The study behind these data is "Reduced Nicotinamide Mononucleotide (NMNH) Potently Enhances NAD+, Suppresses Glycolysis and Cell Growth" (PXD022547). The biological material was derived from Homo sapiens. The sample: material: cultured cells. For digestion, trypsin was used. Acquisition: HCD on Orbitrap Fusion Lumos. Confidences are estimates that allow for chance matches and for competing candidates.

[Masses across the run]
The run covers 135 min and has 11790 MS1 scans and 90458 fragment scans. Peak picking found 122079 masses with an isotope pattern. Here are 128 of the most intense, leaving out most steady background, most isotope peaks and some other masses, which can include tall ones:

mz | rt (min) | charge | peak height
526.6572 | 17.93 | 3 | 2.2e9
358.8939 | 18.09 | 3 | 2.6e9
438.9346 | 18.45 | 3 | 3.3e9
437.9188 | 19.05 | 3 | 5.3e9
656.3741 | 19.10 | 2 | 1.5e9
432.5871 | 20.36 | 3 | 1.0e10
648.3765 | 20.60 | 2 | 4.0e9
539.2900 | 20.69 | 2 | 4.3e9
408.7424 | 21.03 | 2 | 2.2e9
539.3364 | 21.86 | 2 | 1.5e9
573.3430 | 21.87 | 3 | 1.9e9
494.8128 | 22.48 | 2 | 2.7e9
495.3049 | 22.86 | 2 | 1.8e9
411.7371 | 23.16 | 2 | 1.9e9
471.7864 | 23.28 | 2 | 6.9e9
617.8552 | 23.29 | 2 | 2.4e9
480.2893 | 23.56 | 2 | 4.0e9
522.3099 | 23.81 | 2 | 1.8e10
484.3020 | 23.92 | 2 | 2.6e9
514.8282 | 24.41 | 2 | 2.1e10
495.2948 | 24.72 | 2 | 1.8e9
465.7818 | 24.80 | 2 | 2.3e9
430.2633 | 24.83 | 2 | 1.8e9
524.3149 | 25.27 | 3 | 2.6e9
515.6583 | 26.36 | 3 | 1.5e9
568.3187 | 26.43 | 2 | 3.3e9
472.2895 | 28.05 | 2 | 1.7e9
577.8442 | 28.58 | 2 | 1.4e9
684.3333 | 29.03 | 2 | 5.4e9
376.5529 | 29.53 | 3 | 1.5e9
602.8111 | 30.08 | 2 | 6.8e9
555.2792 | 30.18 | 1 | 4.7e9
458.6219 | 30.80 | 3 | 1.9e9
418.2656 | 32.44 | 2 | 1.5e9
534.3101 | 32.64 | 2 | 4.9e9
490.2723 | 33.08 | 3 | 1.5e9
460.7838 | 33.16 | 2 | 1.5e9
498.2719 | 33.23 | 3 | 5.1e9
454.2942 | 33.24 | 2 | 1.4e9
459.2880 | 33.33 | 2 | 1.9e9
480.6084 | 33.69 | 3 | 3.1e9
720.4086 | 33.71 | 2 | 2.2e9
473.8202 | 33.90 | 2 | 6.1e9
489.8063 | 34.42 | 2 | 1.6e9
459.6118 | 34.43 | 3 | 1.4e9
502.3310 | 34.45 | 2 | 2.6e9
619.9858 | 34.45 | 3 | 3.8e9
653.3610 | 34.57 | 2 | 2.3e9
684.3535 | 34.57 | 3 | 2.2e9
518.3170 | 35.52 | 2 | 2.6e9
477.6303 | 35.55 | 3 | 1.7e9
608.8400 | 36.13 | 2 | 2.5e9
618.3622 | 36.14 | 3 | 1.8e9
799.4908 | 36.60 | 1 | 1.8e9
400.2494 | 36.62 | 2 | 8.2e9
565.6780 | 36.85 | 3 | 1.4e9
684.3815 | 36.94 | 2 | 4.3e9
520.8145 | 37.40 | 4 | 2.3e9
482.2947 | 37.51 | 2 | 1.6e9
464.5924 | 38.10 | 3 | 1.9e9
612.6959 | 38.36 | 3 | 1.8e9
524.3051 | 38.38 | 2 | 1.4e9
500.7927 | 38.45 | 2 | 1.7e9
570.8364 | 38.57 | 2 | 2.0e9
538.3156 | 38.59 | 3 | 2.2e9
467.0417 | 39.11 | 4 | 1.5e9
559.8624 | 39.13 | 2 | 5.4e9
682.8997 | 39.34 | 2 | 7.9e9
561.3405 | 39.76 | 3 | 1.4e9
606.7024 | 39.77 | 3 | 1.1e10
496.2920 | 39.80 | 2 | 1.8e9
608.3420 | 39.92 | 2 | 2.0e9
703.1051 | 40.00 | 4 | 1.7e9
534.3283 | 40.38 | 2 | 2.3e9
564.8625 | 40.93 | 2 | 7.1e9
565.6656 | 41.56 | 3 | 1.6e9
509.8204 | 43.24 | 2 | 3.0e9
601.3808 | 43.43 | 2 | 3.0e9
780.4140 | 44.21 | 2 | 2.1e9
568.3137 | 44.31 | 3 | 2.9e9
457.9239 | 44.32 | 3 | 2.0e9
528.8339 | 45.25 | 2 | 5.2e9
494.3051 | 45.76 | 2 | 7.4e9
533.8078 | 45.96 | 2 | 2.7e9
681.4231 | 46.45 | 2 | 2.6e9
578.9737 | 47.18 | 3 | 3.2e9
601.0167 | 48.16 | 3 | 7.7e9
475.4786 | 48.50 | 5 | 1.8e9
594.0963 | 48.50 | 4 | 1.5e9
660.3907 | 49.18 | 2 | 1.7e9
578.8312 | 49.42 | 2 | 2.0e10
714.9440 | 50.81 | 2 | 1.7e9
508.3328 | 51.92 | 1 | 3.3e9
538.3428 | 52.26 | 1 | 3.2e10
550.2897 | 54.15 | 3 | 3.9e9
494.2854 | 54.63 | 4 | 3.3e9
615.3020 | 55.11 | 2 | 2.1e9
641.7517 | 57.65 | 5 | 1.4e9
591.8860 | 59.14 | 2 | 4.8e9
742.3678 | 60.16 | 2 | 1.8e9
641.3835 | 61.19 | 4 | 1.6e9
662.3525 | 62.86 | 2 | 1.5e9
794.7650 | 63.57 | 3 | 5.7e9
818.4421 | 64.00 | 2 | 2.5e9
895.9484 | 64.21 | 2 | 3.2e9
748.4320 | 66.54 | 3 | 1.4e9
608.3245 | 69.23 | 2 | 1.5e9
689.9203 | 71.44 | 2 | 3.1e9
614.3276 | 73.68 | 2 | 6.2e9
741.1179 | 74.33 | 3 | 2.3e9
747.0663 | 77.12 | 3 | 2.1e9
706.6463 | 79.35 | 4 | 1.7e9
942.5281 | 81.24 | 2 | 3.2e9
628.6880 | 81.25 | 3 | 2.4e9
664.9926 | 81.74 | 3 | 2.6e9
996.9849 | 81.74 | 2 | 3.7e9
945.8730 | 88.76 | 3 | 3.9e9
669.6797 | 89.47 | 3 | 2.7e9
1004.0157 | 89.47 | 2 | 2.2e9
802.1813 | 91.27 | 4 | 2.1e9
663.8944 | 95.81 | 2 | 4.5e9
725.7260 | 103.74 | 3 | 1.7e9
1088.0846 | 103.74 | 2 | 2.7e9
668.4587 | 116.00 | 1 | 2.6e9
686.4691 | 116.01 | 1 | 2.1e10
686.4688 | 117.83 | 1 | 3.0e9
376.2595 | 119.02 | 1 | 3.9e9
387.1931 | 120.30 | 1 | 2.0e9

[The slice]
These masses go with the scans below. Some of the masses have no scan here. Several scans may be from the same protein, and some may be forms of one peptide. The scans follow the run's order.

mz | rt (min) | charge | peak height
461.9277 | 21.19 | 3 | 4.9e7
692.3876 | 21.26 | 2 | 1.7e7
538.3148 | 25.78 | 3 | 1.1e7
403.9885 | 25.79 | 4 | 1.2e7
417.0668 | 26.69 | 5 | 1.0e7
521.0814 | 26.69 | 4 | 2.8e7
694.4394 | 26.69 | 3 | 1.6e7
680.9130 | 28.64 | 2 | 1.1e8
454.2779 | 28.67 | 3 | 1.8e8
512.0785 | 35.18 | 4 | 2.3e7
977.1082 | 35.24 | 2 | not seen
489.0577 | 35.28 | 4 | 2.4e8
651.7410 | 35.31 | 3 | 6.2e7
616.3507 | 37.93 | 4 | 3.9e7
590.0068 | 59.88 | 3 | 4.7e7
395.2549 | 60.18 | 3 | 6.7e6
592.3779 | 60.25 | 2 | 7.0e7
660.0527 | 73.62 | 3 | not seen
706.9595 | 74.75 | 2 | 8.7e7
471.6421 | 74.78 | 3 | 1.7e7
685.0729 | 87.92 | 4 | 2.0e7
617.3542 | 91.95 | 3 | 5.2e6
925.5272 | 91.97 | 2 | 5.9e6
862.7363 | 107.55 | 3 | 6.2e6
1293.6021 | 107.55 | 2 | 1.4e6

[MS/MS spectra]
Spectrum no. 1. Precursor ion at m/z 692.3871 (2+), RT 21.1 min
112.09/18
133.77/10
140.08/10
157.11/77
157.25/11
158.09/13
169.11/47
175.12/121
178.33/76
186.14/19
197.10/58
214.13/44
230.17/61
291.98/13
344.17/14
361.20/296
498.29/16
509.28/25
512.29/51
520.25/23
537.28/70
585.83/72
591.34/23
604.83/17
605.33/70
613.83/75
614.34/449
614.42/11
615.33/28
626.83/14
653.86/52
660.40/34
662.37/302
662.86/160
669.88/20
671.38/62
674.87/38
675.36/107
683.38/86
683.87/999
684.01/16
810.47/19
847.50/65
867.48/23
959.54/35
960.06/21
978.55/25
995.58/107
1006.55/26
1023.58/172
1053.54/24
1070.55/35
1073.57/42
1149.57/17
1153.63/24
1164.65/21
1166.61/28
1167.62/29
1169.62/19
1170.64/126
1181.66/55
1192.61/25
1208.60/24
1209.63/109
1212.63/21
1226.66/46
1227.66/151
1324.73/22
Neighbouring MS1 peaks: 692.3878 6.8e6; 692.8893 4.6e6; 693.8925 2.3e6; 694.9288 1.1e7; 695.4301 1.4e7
ID: RGPPEK(+229.16)EWR (95%)
From: Eukaryotic translation initiation factor 3 subunit A (EIF3A, Q14152)
Marked peaks:
- y1, 175.12
- y2, 361.20
- y4, 847.50
- y7, 1170.64
- y7++, 585.83
- y8, 1227.66
- y8++, 614.34
- b2, 214.13
- b5, 537.28
- b7, 1023.58
- b7++, 512.29
- b8++, 605.33
- y1-H2O, 157.11
- y1-NH3, 158.09
- y2-NH3, 344.17
- y7-NH3, 1153.63
- b2-NH3, 197.10
- b5-NH3, 520.25
- b7-NH3, 1006.55
- a2, 186.14
- a5, 509.28
- a7, 995.58
- precursor-H2O++, 683.38
- precursor-NH3++, 683.87
- imm R-NH3, 112.09
- cleaved tag, 230.17

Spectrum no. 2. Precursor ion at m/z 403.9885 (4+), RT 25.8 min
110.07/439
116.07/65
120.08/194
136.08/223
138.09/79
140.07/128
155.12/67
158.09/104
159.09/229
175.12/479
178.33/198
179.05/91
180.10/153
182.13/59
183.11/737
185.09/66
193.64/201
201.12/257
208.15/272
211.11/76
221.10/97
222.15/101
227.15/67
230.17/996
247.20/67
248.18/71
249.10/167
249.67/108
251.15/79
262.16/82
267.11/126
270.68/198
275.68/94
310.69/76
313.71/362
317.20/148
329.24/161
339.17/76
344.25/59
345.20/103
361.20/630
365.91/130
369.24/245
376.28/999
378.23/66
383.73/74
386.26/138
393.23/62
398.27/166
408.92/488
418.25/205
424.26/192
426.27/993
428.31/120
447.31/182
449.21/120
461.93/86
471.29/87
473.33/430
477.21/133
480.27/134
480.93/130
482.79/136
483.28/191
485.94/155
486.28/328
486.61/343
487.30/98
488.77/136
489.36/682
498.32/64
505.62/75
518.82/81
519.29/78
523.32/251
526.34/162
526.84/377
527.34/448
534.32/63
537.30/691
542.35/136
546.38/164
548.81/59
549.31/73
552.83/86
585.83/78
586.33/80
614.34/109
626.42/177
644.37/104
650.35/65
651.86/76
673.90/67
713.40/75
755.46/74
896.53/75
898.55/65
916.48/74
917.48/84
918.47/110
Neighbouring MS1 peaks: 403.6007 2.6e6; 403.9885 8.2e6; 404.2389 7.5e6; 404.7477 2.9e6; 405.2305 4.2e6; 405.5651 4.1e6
Against scan 1, the neutral mass is about 229.17 Da heavier. The peaks in common include scan 1's y1, y2, y7++ and y8++.
ID: (+229.16)-RGPPEK(+229.16)EWR (99%)
From: Eukaryotic translation initiation factor 3 subunit A (EIF3A, Q14152)
Marked peaks:
- y1, 175.12
- y2, 361.20
- y4++, 424.26
- y5++, 488.77
- y6++, 537.30
- y7++, 585.83
- y8++, 614.34
- b1++, 193.64
- b2++, 222.15
- b3++, 270.68
- b5++, 383.73
- b7+++, 418.25
- y1-NH3, 158.09
- b2-NH3, 426.27
- b3-NH3, 523.32
- b3-NH3++, 262.16
- b4-NH3++, 310.69
- imm W, 159.09
- cleaved tag, 230.17
- y7++ M+1, 586.33

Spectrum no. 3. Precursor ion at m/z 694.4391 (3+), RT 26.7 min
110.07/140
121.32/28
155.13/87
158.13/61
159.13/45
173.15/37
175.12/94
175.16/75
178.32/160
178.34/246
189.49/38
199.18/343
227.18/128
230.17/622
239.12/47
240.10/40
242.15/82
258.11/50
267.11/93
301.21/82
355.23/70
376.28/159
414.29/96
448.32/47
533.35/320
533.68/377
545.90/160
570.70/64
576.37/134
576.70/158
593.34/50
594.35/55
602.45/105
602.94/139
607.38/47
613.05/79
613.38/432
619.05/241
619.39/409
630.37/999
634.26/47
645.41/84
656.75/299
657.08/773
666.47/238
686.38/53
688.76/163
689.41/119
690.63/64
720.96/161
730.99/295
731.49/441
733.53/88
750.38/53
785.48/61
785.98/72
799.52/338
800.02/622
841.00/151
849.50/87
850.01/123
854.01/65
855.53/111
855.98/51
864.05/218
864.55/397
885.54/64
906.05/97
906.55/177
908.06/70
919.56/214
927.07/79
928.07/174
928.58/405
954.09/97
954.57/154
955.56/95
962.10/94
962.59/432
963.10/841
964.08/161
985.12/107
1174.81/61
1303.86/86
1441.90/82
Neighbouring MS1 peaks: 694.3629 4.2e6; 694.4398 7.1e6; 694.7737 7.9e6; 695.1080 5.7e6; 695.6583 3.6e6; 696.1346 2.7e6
ID: ILQEHEQIK(+229.16)K(+229.16)K(+229.16) (99%)
From: Eukaryotic translation initiation factor 3 subunit A (EIF3A, Q14152)
Marked peaks:
- y1, 376.28
- y2, 733.53
- y3++, 545.90
- y4++, 602.45
- y5++, 666.47
- y6++, 730.99
- y7++, 799.52
- y8++, 864.05
- y8+++, 576.37
- y9++, 928.07
- y9+++, 619.05
- y10+++, 656.75
- b2, 227.18
- b3, 355.23
- b6, 750.38
- y8-NH3++, 855.53
- y9-NH3++, 919.56
- a2, 199.18
- precursor-NH3+++, 688.76
- imm H, 110.07
- cleaved tag, 230.17
- y8+++ M+1, 576.70
- y4++ M+1, 602.94
- y9+++ M+1, 619.39
- y6++ M+1, 731.49
- y7++ M+1, 800.02
- y8++ M+1, 864.55

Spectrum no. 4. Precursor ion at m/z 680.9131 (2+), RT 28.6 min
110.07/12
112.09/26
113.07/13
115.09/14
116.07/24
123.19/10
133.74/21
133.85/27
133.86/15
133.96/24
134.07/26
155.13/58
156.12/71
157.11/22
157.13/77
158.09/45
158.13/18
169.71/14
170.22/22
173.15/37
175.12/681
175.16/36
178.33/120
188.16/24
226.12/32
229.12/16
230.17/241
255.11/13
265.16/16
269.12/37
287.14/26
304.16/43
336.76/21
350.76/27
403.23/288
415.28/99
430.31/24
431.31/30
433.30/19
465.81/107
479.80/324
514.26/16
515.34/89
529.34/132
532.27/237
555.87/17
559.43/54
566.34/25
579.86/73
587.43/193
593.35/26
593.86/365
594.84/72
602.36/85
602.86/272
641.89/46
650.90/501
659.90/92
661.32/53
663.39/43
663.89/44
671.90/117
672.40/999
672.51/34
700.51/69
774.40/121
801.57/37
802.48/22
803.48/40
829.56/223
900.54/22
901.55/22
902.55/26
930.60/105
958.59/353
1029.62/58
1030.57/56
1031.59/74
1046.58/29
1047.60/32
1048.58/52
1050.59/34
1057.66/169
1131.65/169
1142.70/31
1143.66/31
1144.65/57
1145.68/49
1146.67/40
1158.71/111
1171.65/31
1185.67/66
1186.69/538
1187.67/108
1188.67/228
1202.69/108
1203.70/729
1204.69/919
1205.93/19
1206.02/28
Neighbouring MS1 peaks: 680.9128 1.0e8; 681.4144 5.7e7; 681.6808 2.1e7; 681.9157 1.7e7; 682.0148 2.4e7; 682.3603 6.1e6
ID: (+229.16)-K(+229.16)LEEVER (99%)
From: Eukaryotic translation initiation factor 3 subunit A (EIF3A, Q14152) (or a close relative)
Marked peaks:
- y1, 175.12
- y2, 304.16
- y3, 403.23
- y4, 532.27
- y5, 661.32
- y6, 774.40
- b1, 587.43
- b2, 700.51
- b3, 829.56
- b4, 958.59
- b4++, 479.80
- b5, 1057.66
- b5++, 529.34
- b6++, 593.86
- y1-H2O, 157.11
- y1-NH3, 158.09
- y2-NH3, 287.14
- y4-H2O, 514.26
- a1, 559.43
- a3, 801.57
- a4, 930.60
- precursor-H2O++, 671.90
- precursor-NH3++, 672.40
- int. EV, 229.12
- imm R-NH3, 112.09
- cleaved tag, 230.17

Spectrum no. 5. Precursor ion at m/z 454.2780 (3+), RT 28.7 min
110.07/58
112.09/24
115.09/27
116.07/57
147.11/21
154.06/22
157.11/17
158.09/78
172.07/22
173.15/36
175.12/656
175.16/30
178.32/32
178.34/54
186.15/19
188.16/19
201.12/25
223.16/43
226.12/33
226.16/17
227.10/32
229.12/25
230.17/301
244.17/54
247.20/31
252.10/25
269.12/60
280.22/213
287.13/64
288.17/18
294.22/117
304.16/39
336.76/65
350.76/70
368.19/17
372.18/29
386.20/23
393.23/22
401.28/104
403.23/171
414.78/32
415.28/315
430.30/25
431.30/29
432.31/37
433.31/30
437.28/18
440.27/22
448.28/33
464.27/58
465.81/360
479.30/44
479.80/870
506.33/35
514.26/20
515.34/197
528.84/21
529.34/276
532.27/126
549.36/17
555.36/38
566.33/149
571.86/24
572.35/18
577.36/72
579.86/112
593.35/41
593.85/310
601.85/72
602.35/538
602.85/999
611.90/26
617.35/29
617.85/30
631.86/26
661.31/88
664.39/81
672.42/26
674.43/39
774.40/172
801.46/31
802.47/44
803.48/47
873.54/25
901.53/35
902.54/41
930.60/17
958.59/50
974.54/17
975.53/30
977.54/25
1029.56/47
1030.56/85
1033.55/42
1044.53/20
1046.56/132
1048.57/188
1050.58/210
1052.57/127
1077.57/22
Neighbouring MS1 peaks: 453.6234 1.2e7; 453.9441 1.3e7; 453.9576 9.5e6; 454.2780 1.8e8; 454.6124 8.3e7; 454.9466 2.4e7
Same neutral mass as scan 4, in a different charge state and at about the same time. Shared peaks include scan 4's b5++, b6++, y1, y2, y3, y4, y5 and y6.
ID: (+229.16)-K(+229.16)LEEVER (99%)
From: Eukaryotic translation initiation factor 3 subunit A (EIF3A, Q14152) (or a close relative)
Marked peaks:
- y1, 175.12
- y2, 304.16
- y3, 403.23
- y4, 532.27
- y5, 661.31
- y6, 774.40
- b1++, 294.22
- b2++, 350.76
- b3++, 415.28
- b4++, 479.80
- b5++, 529.34
- b6++, 593.85
- y1-H2O, 157.11
- y1-NH3, 158.09
- y2-NH3, 287.13
- y3-NH3, 386.20
- y4-H2O, 514.26
- precursor-H2O+++, 448.28
- int. LEE, 372.18
- imm R-NH3, 112.09
- cleaved tag, 230.17

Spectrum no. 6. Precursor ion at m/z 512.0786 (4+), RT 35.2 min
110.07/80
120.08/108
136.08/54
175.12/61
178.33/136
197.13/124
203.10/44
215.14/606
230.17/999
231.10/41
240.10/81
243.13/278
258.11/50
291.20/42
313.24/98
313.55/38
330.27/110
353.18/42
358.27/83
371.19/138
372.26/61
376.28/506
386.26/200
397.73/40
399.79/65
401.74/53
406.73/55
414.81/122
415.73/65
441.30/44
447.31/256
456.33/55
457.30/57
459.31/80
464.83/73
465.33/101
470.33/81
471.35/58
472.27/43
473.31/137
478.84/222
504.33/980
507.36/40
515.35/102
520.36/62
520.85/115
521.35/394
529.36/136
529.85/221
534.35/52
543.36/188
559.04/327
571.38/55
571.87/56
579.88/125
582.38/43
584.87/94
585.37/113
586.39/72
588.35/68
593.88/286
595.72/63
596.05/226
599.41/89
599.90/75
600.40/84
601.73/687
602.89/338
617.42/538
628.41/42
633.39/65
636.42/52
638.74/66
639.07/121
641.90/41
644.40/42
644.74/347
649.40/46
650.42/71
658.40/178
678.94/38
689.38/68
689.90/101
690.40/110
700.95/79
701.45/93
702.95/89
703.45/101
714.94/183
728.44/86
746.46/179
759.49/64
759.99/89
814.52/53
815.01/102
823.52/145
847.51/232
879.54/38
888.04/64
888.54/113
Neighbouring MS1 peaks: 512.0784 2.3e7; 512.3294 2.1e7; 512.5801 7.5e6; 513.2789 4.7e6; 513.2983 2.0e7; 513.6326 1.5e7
ID: LEQIK(+229.16)K(+229.16)TELGAK(+229.16) (99%)
From: Eukaryotic translation initiation factor 3 subunit A (EIF3A, Q14152)
Marked peaks:
- y1, 376.28
- y2, 447.31
- y3, 504.33
- y4, 617.42
- y5, 746.46
- y6, 847.51
- y7++, 602.89
- y8+++, 521.35
- y9+++, 559.04
- y10+++, 601.73
- y11+++, 644.74
- b2, 243.13
- b3, 371.19
- b6++, 599.90
- b7++, 650.42
- b8++, 714.94
- y1-H2O, 358.27
- y4-H2O, 599.41
- y5-H2O, 728.44
- y7-H2O++, 593.88
- b3-H2O, 353.18
- b5-H2O, 823.52
- a2, 215.14
- int. TE-CO, 203.10
- int. TE, 231.10
- int. EQ-H2O, 240.10
- int. EQ, 258.11
- int. K(+229.16)T-H2O, 441.30
- int. K(+229.16)T, 459.31
- int. IK(+229.16), 471.35
- int. K(+229.16)TE, 588.35
- cleaved tag, 230.17
- b6++ M+1, 600.40

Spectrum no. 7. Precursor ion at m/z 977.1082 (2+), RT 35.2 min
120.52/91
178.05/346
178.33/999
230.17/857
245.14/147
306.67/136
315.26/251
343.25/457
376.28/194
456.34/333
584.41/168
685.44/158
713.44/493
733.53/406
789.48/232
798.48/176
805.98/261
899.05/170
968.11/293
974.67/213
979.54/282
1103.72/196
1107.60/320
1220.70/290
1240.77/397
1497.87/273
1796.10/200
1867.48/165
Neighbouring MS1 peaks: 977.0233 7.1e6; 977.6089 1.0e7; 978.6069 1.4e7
ID: (+229.16)-ILQEHEQIK(+229.16)K(+229.16) (99%)
From: Eukaryotic translation initiation factor 3 subunit A (EIF3A, Q14152)
Marked peaks:
- y1, 376.28
- y2, 733.53
- y4, 974.67
- y5, 1103.72
- y6, 1240.77
- y8, 1497.87
- y9++, 805.98
- b1, 343.25
- b2, 456.34
- b4, 713.44
- b6, 979.54
- b7, 1107.60
- b8, 1220.70
- b9++, 789.48
- a1, 315.26
- precursor-H2O++, 968.11
- cleaved tag, 230.17

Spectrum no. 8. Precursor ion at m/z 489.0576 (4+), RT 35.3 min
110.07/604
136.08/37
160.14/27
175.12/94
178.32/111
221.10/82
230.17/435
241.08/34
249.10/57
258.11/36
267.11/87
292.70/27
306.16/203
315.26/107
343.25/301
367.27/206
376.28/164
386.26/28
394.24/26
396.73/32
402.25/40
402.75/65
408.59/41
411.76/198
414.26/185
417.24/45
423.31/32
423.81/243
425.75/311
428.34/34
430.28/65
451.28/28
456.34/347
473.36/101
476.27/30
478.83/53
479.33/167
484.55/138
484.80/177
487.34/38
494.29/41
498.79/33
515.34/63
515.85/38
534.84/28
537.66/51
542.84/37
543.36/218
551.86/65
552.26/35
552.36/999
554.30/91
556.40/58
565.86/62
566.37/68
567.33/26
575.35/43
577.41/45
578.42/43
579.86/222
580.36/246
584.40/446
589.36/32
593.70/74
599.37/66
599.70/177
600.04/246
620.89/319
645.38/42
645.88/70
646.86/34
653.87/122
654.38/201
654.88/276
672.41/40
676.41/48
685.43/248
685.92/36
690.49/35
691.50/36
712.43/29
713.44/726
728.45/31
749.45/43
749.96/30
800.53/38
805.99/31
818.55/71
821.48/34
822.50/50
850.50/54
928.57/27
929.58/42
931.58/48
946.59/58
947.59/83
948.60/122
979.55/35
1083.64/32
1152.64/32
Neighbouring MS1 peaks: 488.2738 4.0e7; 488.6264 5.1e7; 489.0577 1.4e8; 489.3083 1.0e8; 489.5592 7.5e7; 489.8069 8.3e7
The same neutral mass as scan 7, at another charge and at about the same time. The peaks in common include scan 7's b1, b2, b4, b6, y1 and y9++.
ID: (+229.16)-ILQEHEQIK(+229.16)K(+229.16) (99%)
From: Eukaryotic translation initiation factor 3 subunit A (EIF3A, Q14152)
Marked peaks:
- y1, 376.28
- y2++, 367.27
- y3++, 423.81
- y5++, 552.36
- y6++, 620.89
- y6+++, 414.26
- y8++, 749.45
- y9++, 805.99
- y9+++, 537.66
- b1, 343.25
- b2, 456.34
- b3, 584.40
- b4, 713.44
- b5, 850.50
- b5++, 425.75
- b6, 979.55
- b7++, 554.30
- y4-NH3++, 479.33
- y5-H2O++, 543.36
- y7-H2O++, 676.41
- b5-NH3++, 417.24
- a1, 315.26
- a2, 428.34
- a3, 556.40
- precursor-H2O++++, 484.55
- precursor-NH3++++, 484.80
- int. EH-H2O, 249.10
- int. QE, 258.11
- int. EH, 267.11
- int. EQIK(+229.16), 728.45
- imm H, 110.07
- cleaved tag, 230.17

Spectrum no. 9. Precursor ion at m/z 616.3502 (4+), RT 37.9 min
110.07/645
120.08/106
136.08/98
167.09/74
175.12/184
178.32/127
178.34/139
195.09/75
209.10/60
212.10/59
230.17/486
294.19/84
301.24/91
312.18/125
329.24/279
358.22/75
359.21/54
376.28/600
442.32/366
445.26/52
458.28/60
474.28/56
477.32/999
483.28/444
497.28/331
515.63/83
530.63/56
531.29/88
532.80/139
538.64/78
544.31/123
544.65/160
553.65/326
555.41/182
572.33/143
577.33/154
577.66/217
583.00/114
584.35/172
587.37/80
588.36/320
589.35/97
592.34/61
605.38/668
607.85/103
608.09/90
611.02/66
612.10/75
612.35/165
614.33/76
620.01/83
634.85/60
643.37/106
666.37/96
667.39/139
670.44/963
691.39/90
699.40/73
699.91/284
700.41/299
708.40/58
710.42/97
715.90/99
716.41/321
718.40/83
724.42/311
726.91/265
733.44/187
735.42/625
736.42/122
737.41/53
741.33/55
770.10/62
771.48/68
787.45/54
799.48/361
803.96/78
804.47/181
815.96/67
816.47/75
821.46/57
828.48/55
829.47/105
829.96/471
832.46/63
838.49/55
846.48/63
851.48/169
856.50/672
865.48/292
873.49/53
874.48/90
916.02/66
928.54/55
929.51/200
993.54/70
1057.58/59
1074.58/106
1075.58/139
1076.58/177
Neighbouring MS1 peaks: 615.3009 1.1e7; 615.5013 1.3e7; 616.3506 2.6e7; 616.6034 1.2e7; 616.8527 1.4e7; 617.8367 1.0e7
ID: (+229.16)-VILDEGHAIRNPNAQQTK(+229.16) (99%)
From: Helicase-like transcription factor (HLTF, Q14527)
Marked peaks:
- y1, 376.28
- y2, 477.32
- y3, 605.38
- y4, 733.44
- y9++, 643.37
- y10++, 699.91
- y11++, 735.42
- y12++, 803.96
- y13++, 832.46
- b1, 329.24
- b2, 442.32
- b3, 555.41
- b4, 670.44
- b5, 799.48
- b6, 856.50
- b7++, 497.28
- b8++, 532.80
- b10++, 667.39
- b10+++, 445.26
- b11++, 724.42
- b11+++, 483.28
- b12+++, 515.63
- b13++, 829.96
- b13+++, 553.65
- b14++, 865.48
- b14+++, 577.33
- b15++, 929.51
- b15+++, 620.01
- y3-H2O, 587.37
- y3-NH3, 588.36
- y3-H2O++, 294.19
- y4-NH3, 716.41
- y4-H2O++, 358.22
- y5-NH3, 787.45
- y9-NH3++, 634.85
- y10-NH3++, 691.39
- y11-NH3++, 726.91
- b6-H2O, 838.49
- b11-NH3++, 715.90
- b13-NH3++, 821.46
- a1, 301.24
- a5, 771.48
- precursor-NH3++++, 612.10
- int. GH-CO, 167.09
- int. GH, 195.09
- int. HA, 209.10
- int. NP, 212.10
- imm H, 110.07
- cleaved tag, 230.17
- b14+++ M+1, 577.66
- precursor-NH3++++ M+1, 612.35
- y10++ M+1, 700.41

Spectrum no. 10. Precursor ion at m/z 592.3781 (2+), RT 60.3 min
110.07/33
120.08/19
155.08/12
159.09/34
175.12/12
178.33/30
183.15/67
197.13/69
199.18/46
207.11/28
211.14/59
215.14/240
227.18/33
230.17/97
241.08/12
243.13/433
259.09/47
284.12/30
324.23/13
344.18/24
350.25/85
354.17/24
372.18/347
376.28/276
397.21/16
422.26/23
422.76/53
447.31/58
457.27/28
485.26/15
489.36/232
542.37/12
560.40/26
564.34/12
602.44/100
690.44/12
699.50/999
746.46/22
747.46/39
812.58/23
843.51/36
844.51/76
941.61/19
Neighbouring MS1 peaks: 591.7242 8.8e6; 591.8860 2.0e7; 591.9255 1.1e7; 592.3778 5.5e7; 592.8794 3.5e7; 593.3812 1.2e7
ID: LEEIPLIK(+229.16) (99%)
From: Eukaryotic translation initiation factor 3 subunit A (EIF3A, Q14152)
Marked peaks:
- y1, 376.28
- y2, 489.36
- y3, 602.44
- y4, 699.50
- y4++, 350.25
- y5, 812.58
- b2, 243.13
- b3, 372.18
- b4, 485.26
- b3-H2O, 354.17
- a2, 215.14
- a3, 344.18
- a4, 457.27
- int. IP-CO, 183.15
- int. LI-CO, 199.18
- int. IP, 211.14
- int. LI, 227.18
- int. EE-H2O, 241.08
- int. EE, 259.09
- int. IPL, 324.23
- cleaved tag, 230.17

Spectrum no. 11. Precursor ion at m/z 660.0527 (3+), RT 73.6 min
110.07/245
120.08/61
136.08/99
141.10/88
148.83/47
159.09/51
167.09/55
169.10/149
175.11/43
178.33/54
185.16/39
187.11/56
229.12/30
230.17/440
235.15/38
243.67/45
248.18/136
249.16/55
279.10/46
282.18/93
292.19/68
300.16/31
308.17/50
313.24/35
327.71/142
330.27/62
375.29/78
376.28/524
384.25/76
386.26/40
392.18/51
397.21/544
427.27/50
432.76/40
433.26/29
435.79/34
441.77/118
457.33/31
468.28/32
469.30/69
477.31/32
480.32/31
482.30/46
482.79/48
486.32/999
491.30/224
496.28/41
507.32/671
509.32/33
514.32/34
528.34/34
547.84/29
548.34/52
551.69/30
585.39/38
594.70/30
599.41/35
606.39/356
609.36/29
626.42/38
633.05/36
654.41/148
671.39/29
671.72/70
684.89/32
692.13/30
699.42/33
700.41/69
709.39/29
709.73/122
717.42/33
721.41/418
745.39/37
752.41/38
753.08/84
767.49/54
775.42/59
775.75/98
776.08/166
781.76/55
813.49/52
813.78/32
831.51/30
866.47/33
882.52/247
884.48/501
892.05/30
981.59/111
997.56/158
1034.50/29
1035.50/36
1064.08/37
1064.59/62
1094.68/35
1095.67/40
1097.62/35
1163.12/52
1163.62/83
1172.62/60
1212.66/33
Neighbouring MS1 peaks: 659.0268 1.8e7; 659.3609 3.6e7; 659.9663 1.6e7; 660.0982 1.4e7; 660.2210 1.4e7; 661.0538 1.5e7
ID: K(+229.16)QPALDVLYDVMK(+229.16) (98%)
From: Eukaryotic translation initiation factor 3 subunit A (EIF3A, Q14152)
Marked peaks:
- y1, 376.28
- y2, 507.32
- y3, 606.39
- y4, 721.41
- y5, 884.48
- y6, 997.56
- b2, 486.32
- b2++, 243.67
- b3++, 292.19
- b4, 654.41
- b4++, 327.71
- b5, 767.49
- b5++, 384.25
- b6, 882.52
- b6++, 441.77
- b7, 981.59
- b7++, 491.30
- b8, 1094.68
- b8++, 547.84
- y5-H2O, 866.47
- b2-NH3, 469.30
- b2-NH3++, 235.15
- b6-H2O++, 432.76
- b7-H2O++, 482.30
- a1, 330.27
- a4, 626.42
- int. PA-CO, 141.10
- int. PA, 169.10
- int. LD, 229.12
- int. YD, 279.10
- int. PAL, 282.18
- int. ALD, 300.16
- int. LYD, 392.18
- int. PALD, 397.21
- int. PALDV, 496.28
- int. PALDVL, 609.36
- imm Y, 136.08
- cleaved tag, 230.17
- b7-H2O++ M+1, 482.79
- b8 M+1, 1095.67

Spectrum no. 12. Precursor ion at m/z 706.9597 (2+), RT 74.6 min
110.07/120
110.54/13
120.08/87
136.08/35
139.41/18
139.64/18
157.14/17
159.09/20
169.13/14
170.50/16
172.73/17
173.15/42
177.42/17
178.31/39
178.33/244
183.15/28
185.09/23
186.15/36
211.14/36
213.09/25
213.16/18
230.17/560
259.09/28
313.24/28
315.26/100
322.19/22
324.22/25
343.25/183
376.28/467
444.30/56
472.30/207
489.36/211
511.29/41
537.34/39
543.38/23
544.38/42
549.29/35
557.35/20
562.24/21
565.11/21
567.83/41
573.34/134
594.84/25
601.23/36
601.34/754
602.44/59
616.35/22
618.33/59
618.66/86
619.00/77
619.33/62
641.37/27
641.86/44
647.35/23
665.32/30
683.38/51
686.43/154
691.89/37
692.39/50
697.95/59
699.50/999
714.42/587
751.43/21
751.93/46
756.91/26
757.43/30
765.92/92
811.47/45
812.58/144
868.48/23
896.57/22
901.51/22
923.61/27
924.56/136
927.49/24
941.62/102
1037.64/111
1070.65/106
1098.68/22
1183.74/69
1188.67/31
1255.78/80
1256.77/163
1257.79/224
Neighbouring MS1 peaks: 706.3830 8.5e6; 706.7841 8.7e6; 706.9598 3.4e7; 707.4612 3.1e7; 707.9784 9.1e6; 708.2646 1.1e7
Compared with scan 10, the neutral mass is about 229.16 Da heavier. The peaks in common include that scan's y1, y2, y3, y4 and y5. Moved by the same mass: that scan's b2 to 472.30, b3 to 601.34, b4 to 714.42.
ID: (+229.16)-LEEIPLIK(+229.16) (99%)
From: Eukaryotic translation initiation factor 3 subunit A (EIF3A, Q14152)
Marked peaks:
- y1, 376.28
- y2, 489.36
- y3, 602.44
- y4, 699.50
- y5, 812.58
- y6, 941.62
- y7, 1070.65
- b1, 343.25
- b2, 472.30
- b3, 601.34
- b4, 714.42
- b5, 811.47
- b6, 924.56
- b7, 1037.64
- y6-H2O, 923.61
- a1, 315.26
- a2, 444.30
- a3, 573.34
- a4, 686.43
- a6, 896.57
- precursor-H2O++, 697.95
- int. IP-CO, 183.15
- int. IP, 211.14
- int. EE, 259.09
- cleaved tag, 230.17

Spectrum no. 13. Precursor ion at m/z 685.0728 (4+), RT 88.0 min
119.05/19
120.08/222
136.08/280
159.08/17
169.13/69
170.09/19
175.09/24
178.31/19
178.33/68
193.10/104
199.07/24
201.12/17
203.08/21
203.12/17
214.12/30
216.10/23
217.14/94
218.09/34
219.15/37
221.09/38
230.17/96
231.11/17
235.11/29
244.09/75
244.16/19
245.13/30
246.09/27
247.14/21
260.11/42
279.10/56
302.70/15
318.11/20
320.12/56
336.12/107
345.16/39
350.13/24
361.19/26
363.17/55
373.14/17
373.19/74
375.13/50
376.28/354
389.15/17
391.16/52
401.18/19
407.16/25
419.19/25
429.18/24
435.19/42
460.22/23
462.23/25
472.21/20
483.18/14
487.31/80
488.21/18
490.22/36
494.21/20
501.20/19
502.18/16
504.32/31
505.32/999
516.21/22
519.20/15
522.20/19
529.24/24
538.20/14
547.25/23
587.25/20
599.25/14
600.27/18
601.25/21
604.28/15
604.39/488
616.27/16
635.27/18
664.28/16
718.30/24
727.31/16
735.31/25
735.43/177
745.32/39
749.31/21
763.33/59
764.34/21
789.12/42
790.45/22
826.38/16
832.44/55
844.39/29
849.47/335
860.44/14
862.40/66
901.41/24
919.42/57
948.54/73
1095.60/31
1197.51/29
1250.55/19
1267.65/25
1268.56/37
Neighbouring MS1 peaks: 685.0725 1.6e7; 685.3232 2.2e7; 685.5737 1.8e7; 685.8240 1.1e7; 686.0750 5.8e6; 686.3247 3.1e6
ID: none found

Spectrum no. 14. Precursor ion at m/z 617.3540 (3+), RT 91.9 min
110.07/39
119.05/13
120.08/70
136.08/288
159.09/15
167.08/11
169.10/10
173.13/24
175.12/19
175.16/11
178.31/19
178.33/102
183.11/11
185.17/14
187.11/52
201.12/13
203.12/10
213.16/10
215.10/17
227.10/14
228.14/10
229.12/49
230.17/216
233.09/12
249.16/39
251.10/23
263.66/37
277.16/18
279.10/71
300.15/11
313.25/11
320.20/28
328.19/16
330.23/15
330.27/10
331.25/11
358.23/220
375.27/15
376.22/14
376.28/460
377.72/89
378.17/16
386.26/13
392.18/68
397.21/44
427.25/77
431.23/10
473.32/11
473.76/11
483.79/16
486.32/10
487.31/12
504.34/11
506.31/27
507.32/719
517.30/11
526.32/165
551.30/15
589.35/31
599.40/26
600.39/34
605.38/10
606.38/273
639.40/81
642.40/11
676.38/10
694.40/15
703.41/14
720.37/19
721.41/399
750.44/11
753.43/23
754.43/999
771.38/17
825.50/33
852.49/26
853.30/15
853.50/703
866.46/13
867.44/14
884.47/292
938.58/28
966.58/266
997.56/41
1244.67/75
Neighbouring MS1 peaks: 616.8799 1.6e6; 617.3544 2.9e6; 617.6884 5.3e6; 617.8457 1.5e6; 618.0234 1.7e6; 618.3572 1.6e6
Relative to scan 11, this peptide measures about 128.10 Da lighter. The peaks in common include scan 11's y1, y2, y3, y4, y5 and y6. Shifted by that mass: scan 11's b2 to 358.23 (b1 here), b4 to 526.32 (b3 here), b5 to 639.40 (b4 here), b6 to 754.43 (b5 here), b7 to 853.50 (b6 here).
ID: (+229.16)-QPALDVLYDVMK(+229.16) (99%)
From: Eukaryotic translation initiation factor 3 subunit A (EIF3A, Q14152)
Marked peaks:
- y1, 376.28
- y2, 507.32
- y3, 606.38
- y4, 721.41
- y5, 884.47
- y6, 997.56
- b1, 358.23
- b3, 526.32
- b4, 639.40
- b5, 754.43
- b6, 853.50
- b7, 966.58
- b9, 1244.67
- y3-NH3, 589.35
- y4-H2O, 703.41
- y5-H2O, 866.46
- y5-NH3, 867.44
- a1, 330.23
- a6, 825.50
- a7, 938.58
- int. PA, 169.10
- int. VL-CO, 185.17
- int. DV-CO, 187.11
- int. LD-CO, 201.12
- int. VL, 213.16
- int. DV, 215.10
- int. LD, 229.12
- int. LY-CO, 249.16
- int. YD-CO, 251.10
- int. LY, 277.16
- int. YD, 279.10
- int. ALD, 300.15
- int. LDV, 328.19
- int. YDV, 378.17
- int. LYD, 392.18
- int. PALD, 397.21
- imm Y, 136.08
- cleaved tag, 230.17

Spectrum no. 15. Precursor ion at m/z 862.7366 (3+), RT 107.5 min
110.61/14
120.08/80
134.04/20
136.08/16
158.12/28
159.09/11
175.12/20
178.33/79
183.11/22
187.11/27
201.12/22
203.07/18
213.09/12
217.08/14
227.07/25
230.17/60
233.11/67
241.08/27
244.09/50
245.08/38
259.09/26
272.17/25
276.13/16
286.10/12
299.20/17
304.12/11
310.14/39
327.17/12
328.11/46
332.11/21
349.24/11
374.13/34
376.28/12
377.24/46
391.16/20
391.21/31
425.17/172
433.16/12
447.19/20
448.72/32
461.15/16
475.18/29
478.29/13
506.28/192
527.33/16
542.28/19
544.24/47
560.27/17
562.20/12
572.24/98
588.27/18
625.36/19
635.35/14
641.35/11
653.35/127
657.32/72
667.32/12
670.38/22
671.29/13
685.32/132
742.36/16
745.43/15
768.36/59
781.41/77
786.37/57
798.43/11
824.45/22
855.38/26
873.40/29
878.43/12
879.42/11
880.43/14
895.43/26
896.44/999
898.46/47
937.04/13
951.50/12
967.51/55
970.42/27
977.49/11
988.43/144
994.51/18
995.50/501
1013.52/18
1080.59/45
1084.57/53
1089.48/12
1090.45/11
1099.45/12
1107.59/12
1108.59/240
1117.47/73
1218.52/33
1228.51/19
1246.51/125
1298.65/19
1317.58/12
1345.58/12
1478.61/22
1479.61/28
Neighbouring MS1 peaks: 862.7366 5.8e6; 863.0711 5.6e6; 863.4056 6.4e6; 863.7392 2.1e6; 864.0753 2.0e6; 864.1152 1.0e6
ID: (+229.16)-FEFQDVIPPDDFLTSDEEVD (90%)
From: Helicase-like transcription factor (HLTF, Q14527)
Marked peaks:
- y1, 134.04
- y2, 233.11
- y13, 1478.61
- b1, 377.24
- b2, 506.28
- b3, 653.35
- b4, 781.41
- b5, 896.44
- b6, 995.50
- b7, 1108.59
- b5-H2O, 878.43
- b6-H2O, 977.49
- a1, 349.24
- a2, 478.29
- a3, 625.36
- a6, 967.51
- a7, 1080.59
- int. SD, 203.07
- int. PD, 213.09
- int. DE-CO, 217.08
- int. DE-H2O, 227.07
- int. EE-H2O, 241.08
- int. QD, 244.09
- int. DE, 245.08
- int. EE, 259.09
- int. FQ, 276.13
- int. TSD-H2O, 286.10
- int. TSD, 304.12
- int. PPD, 310.14
- int. PDD, 328.11
- int. SDE, 332.11
- int. FQD, 391.16
- int. PPDD, 425.17
- int. TSDE, 433.16
- int. SDEE, 461.15
- int. PDDF, 475.18
- int. PPDDF, 572.24
- int. PDDFL, 588.27
- int. PPDDFL, 685.32
- imm F, 120.08
- cleaved tag, 230.17
- y13 M+1, 1479.61

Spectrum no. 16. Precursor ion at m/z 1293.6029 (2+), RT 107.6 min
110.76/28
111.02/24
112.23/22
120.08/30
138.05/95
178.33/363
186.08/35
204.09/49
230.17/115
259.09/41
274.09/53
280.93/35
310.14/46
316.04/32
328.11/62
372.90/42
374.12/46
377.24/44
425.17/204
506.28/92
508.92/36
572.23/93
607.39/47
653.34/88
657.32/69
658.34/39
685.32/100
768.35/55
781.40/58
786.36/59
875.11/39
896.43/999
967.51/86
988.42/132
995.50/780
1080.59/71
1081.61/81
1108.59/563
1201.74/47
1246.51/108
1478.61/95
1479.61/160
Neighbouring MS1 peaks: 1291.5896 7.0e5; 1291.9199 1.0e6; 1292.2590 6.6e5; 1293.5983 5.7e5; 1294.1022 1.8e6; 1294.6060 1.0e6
The same neutral mass as scan 15, in a different charge state and at about the same time. The peaks in common include that scan's b1, b2, b3, b4, b5, b6, b7 and y13.
ID: (+229.16)-FEFQDVIPPDDFLTSDEEVD (90%)
From: Helicase-like transcription factor (HLTF, Q14527)
Marked peaks:
- y13, 1478.61
- b1, 377.24
- b2, 506.28
- b3, 653.34
- b4, 781.40
- b5, 896.43
- b6, 995.50
- b7, 1108.59
- a6, 967.51
- a7, 1080.59
- int. EE, 259.09
- int. PPD, 310.14
- int. PDD, 328.11
- int. DEE, 374.12
- int. PPDD, 425.17
- int. PPDDF, 572.23
- int. PPDDFL, 685.32
- imm F, 120.08
- cleaved tag, 230.17
- y13 M+1, 1479.61

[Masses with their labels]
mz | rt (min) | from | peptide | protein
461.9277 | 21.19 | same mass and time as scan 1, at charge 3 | RGPPEK(+229.16)EWR | EIF3A
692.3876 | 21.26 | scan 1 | RGPPEK(+229.16)EWR | EIF3A
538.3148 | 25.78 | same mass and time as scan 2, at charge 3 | (+229.16)-RGPPEK(+229.16)EWR | EIF3A
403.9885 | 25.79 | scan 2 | (+229.16)-RGPPEK(+229.16)EWR | EIF3A
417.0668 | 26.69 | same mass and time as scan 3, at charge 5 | ILQEHEQIK(+229.16)K(+229.16)K(+229.16) | EIF3A
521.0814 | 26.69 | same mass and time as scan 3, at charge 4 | ILQEHEQIK(+229.16)K(+229.16)K(+229.16) | EIF3A
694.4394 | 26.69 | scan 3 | ILQEHEQIK(+229.16)K(+229.16)K(+229.16) | EIF3A
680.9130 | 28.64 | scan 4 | (+229.16)-K(+229.16)LEEVER | EIF3A (or a close relative)
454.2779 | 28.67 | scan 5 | (+229.16)-K(+229.16)LEEVER | EIF3A (or a close relative)
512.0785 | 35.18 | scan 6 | LEQIK(+229.16)K(+229.16)TELGAK(+229.16) | EIF3A
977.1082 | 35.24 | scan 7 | (+229.16)-ILQEHEQIK(+229.16)K(+229.16) | EIF3A
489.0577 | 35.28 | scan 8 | (+229.16)-ILQEHEQIK(+229.16)K(+229.16) | EIF3A
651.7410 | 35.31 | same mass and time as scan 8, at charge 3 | (+229.16)-ILQEHEQIK(+229.16)K(+229.16) | EIF3A
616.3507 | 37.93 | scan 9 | (+229.16)-VILDEGHAIRNPNAQQTK(+229.16) | HLTF
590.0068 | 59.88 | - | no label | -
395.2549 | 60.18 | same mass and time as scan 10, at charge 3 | LEEIPLIK(+229.16) | EIF3A
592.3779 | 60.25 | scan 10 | LEEIPLIK(+229.16) | EIF3A
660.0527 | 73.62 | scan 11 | K(+229.16)QPALDVLYDVMK(+229.16) | EIF3A
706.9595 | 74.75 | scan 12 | (+229.16)-LEEIPLIK(+229.16) | EIF3A
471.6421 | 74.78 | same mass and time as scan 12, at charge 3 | (+229.16)-LEEIPLIK(+229.16) | EIF3A
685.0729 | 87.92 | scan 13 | no label | -
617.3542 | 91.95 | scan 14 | (+229.16)-QPALDVLYDVMK(+229.16) | EIF3A
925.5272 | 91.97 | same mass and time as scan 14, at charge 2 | (+229.16)-QPALDVLYDVMK(+229.16) | EIF3A
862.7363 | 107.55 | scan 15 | (+229.16)-FEFQDVIPPDDFLTSDEEVD | HLTF
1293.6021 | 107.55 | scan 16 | (+229.16)-FEFQDVIPPDDFLTSDEEVD | HLTF

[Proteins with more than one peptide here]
- Scans 1, 2, 3, 4, 5, 6, 7, 8, 10, 11, 12 and 14: 8 peptides of Eukaryotic translation initiation factor 3 subunit A (EIF3A, Q14152). These scans cover residues 24-36, 624-634, 640-651, 704-711, 850-856 and 911-919 of its 1382 residues. 1 of the peptides could also come from a close relative.
- Scans 9, 15 and 16: 2 peptides of Helicase-like transcription factor (HLTF, Q14527). These scans cover residues 37-56 and 554-571 of its 1009 residues.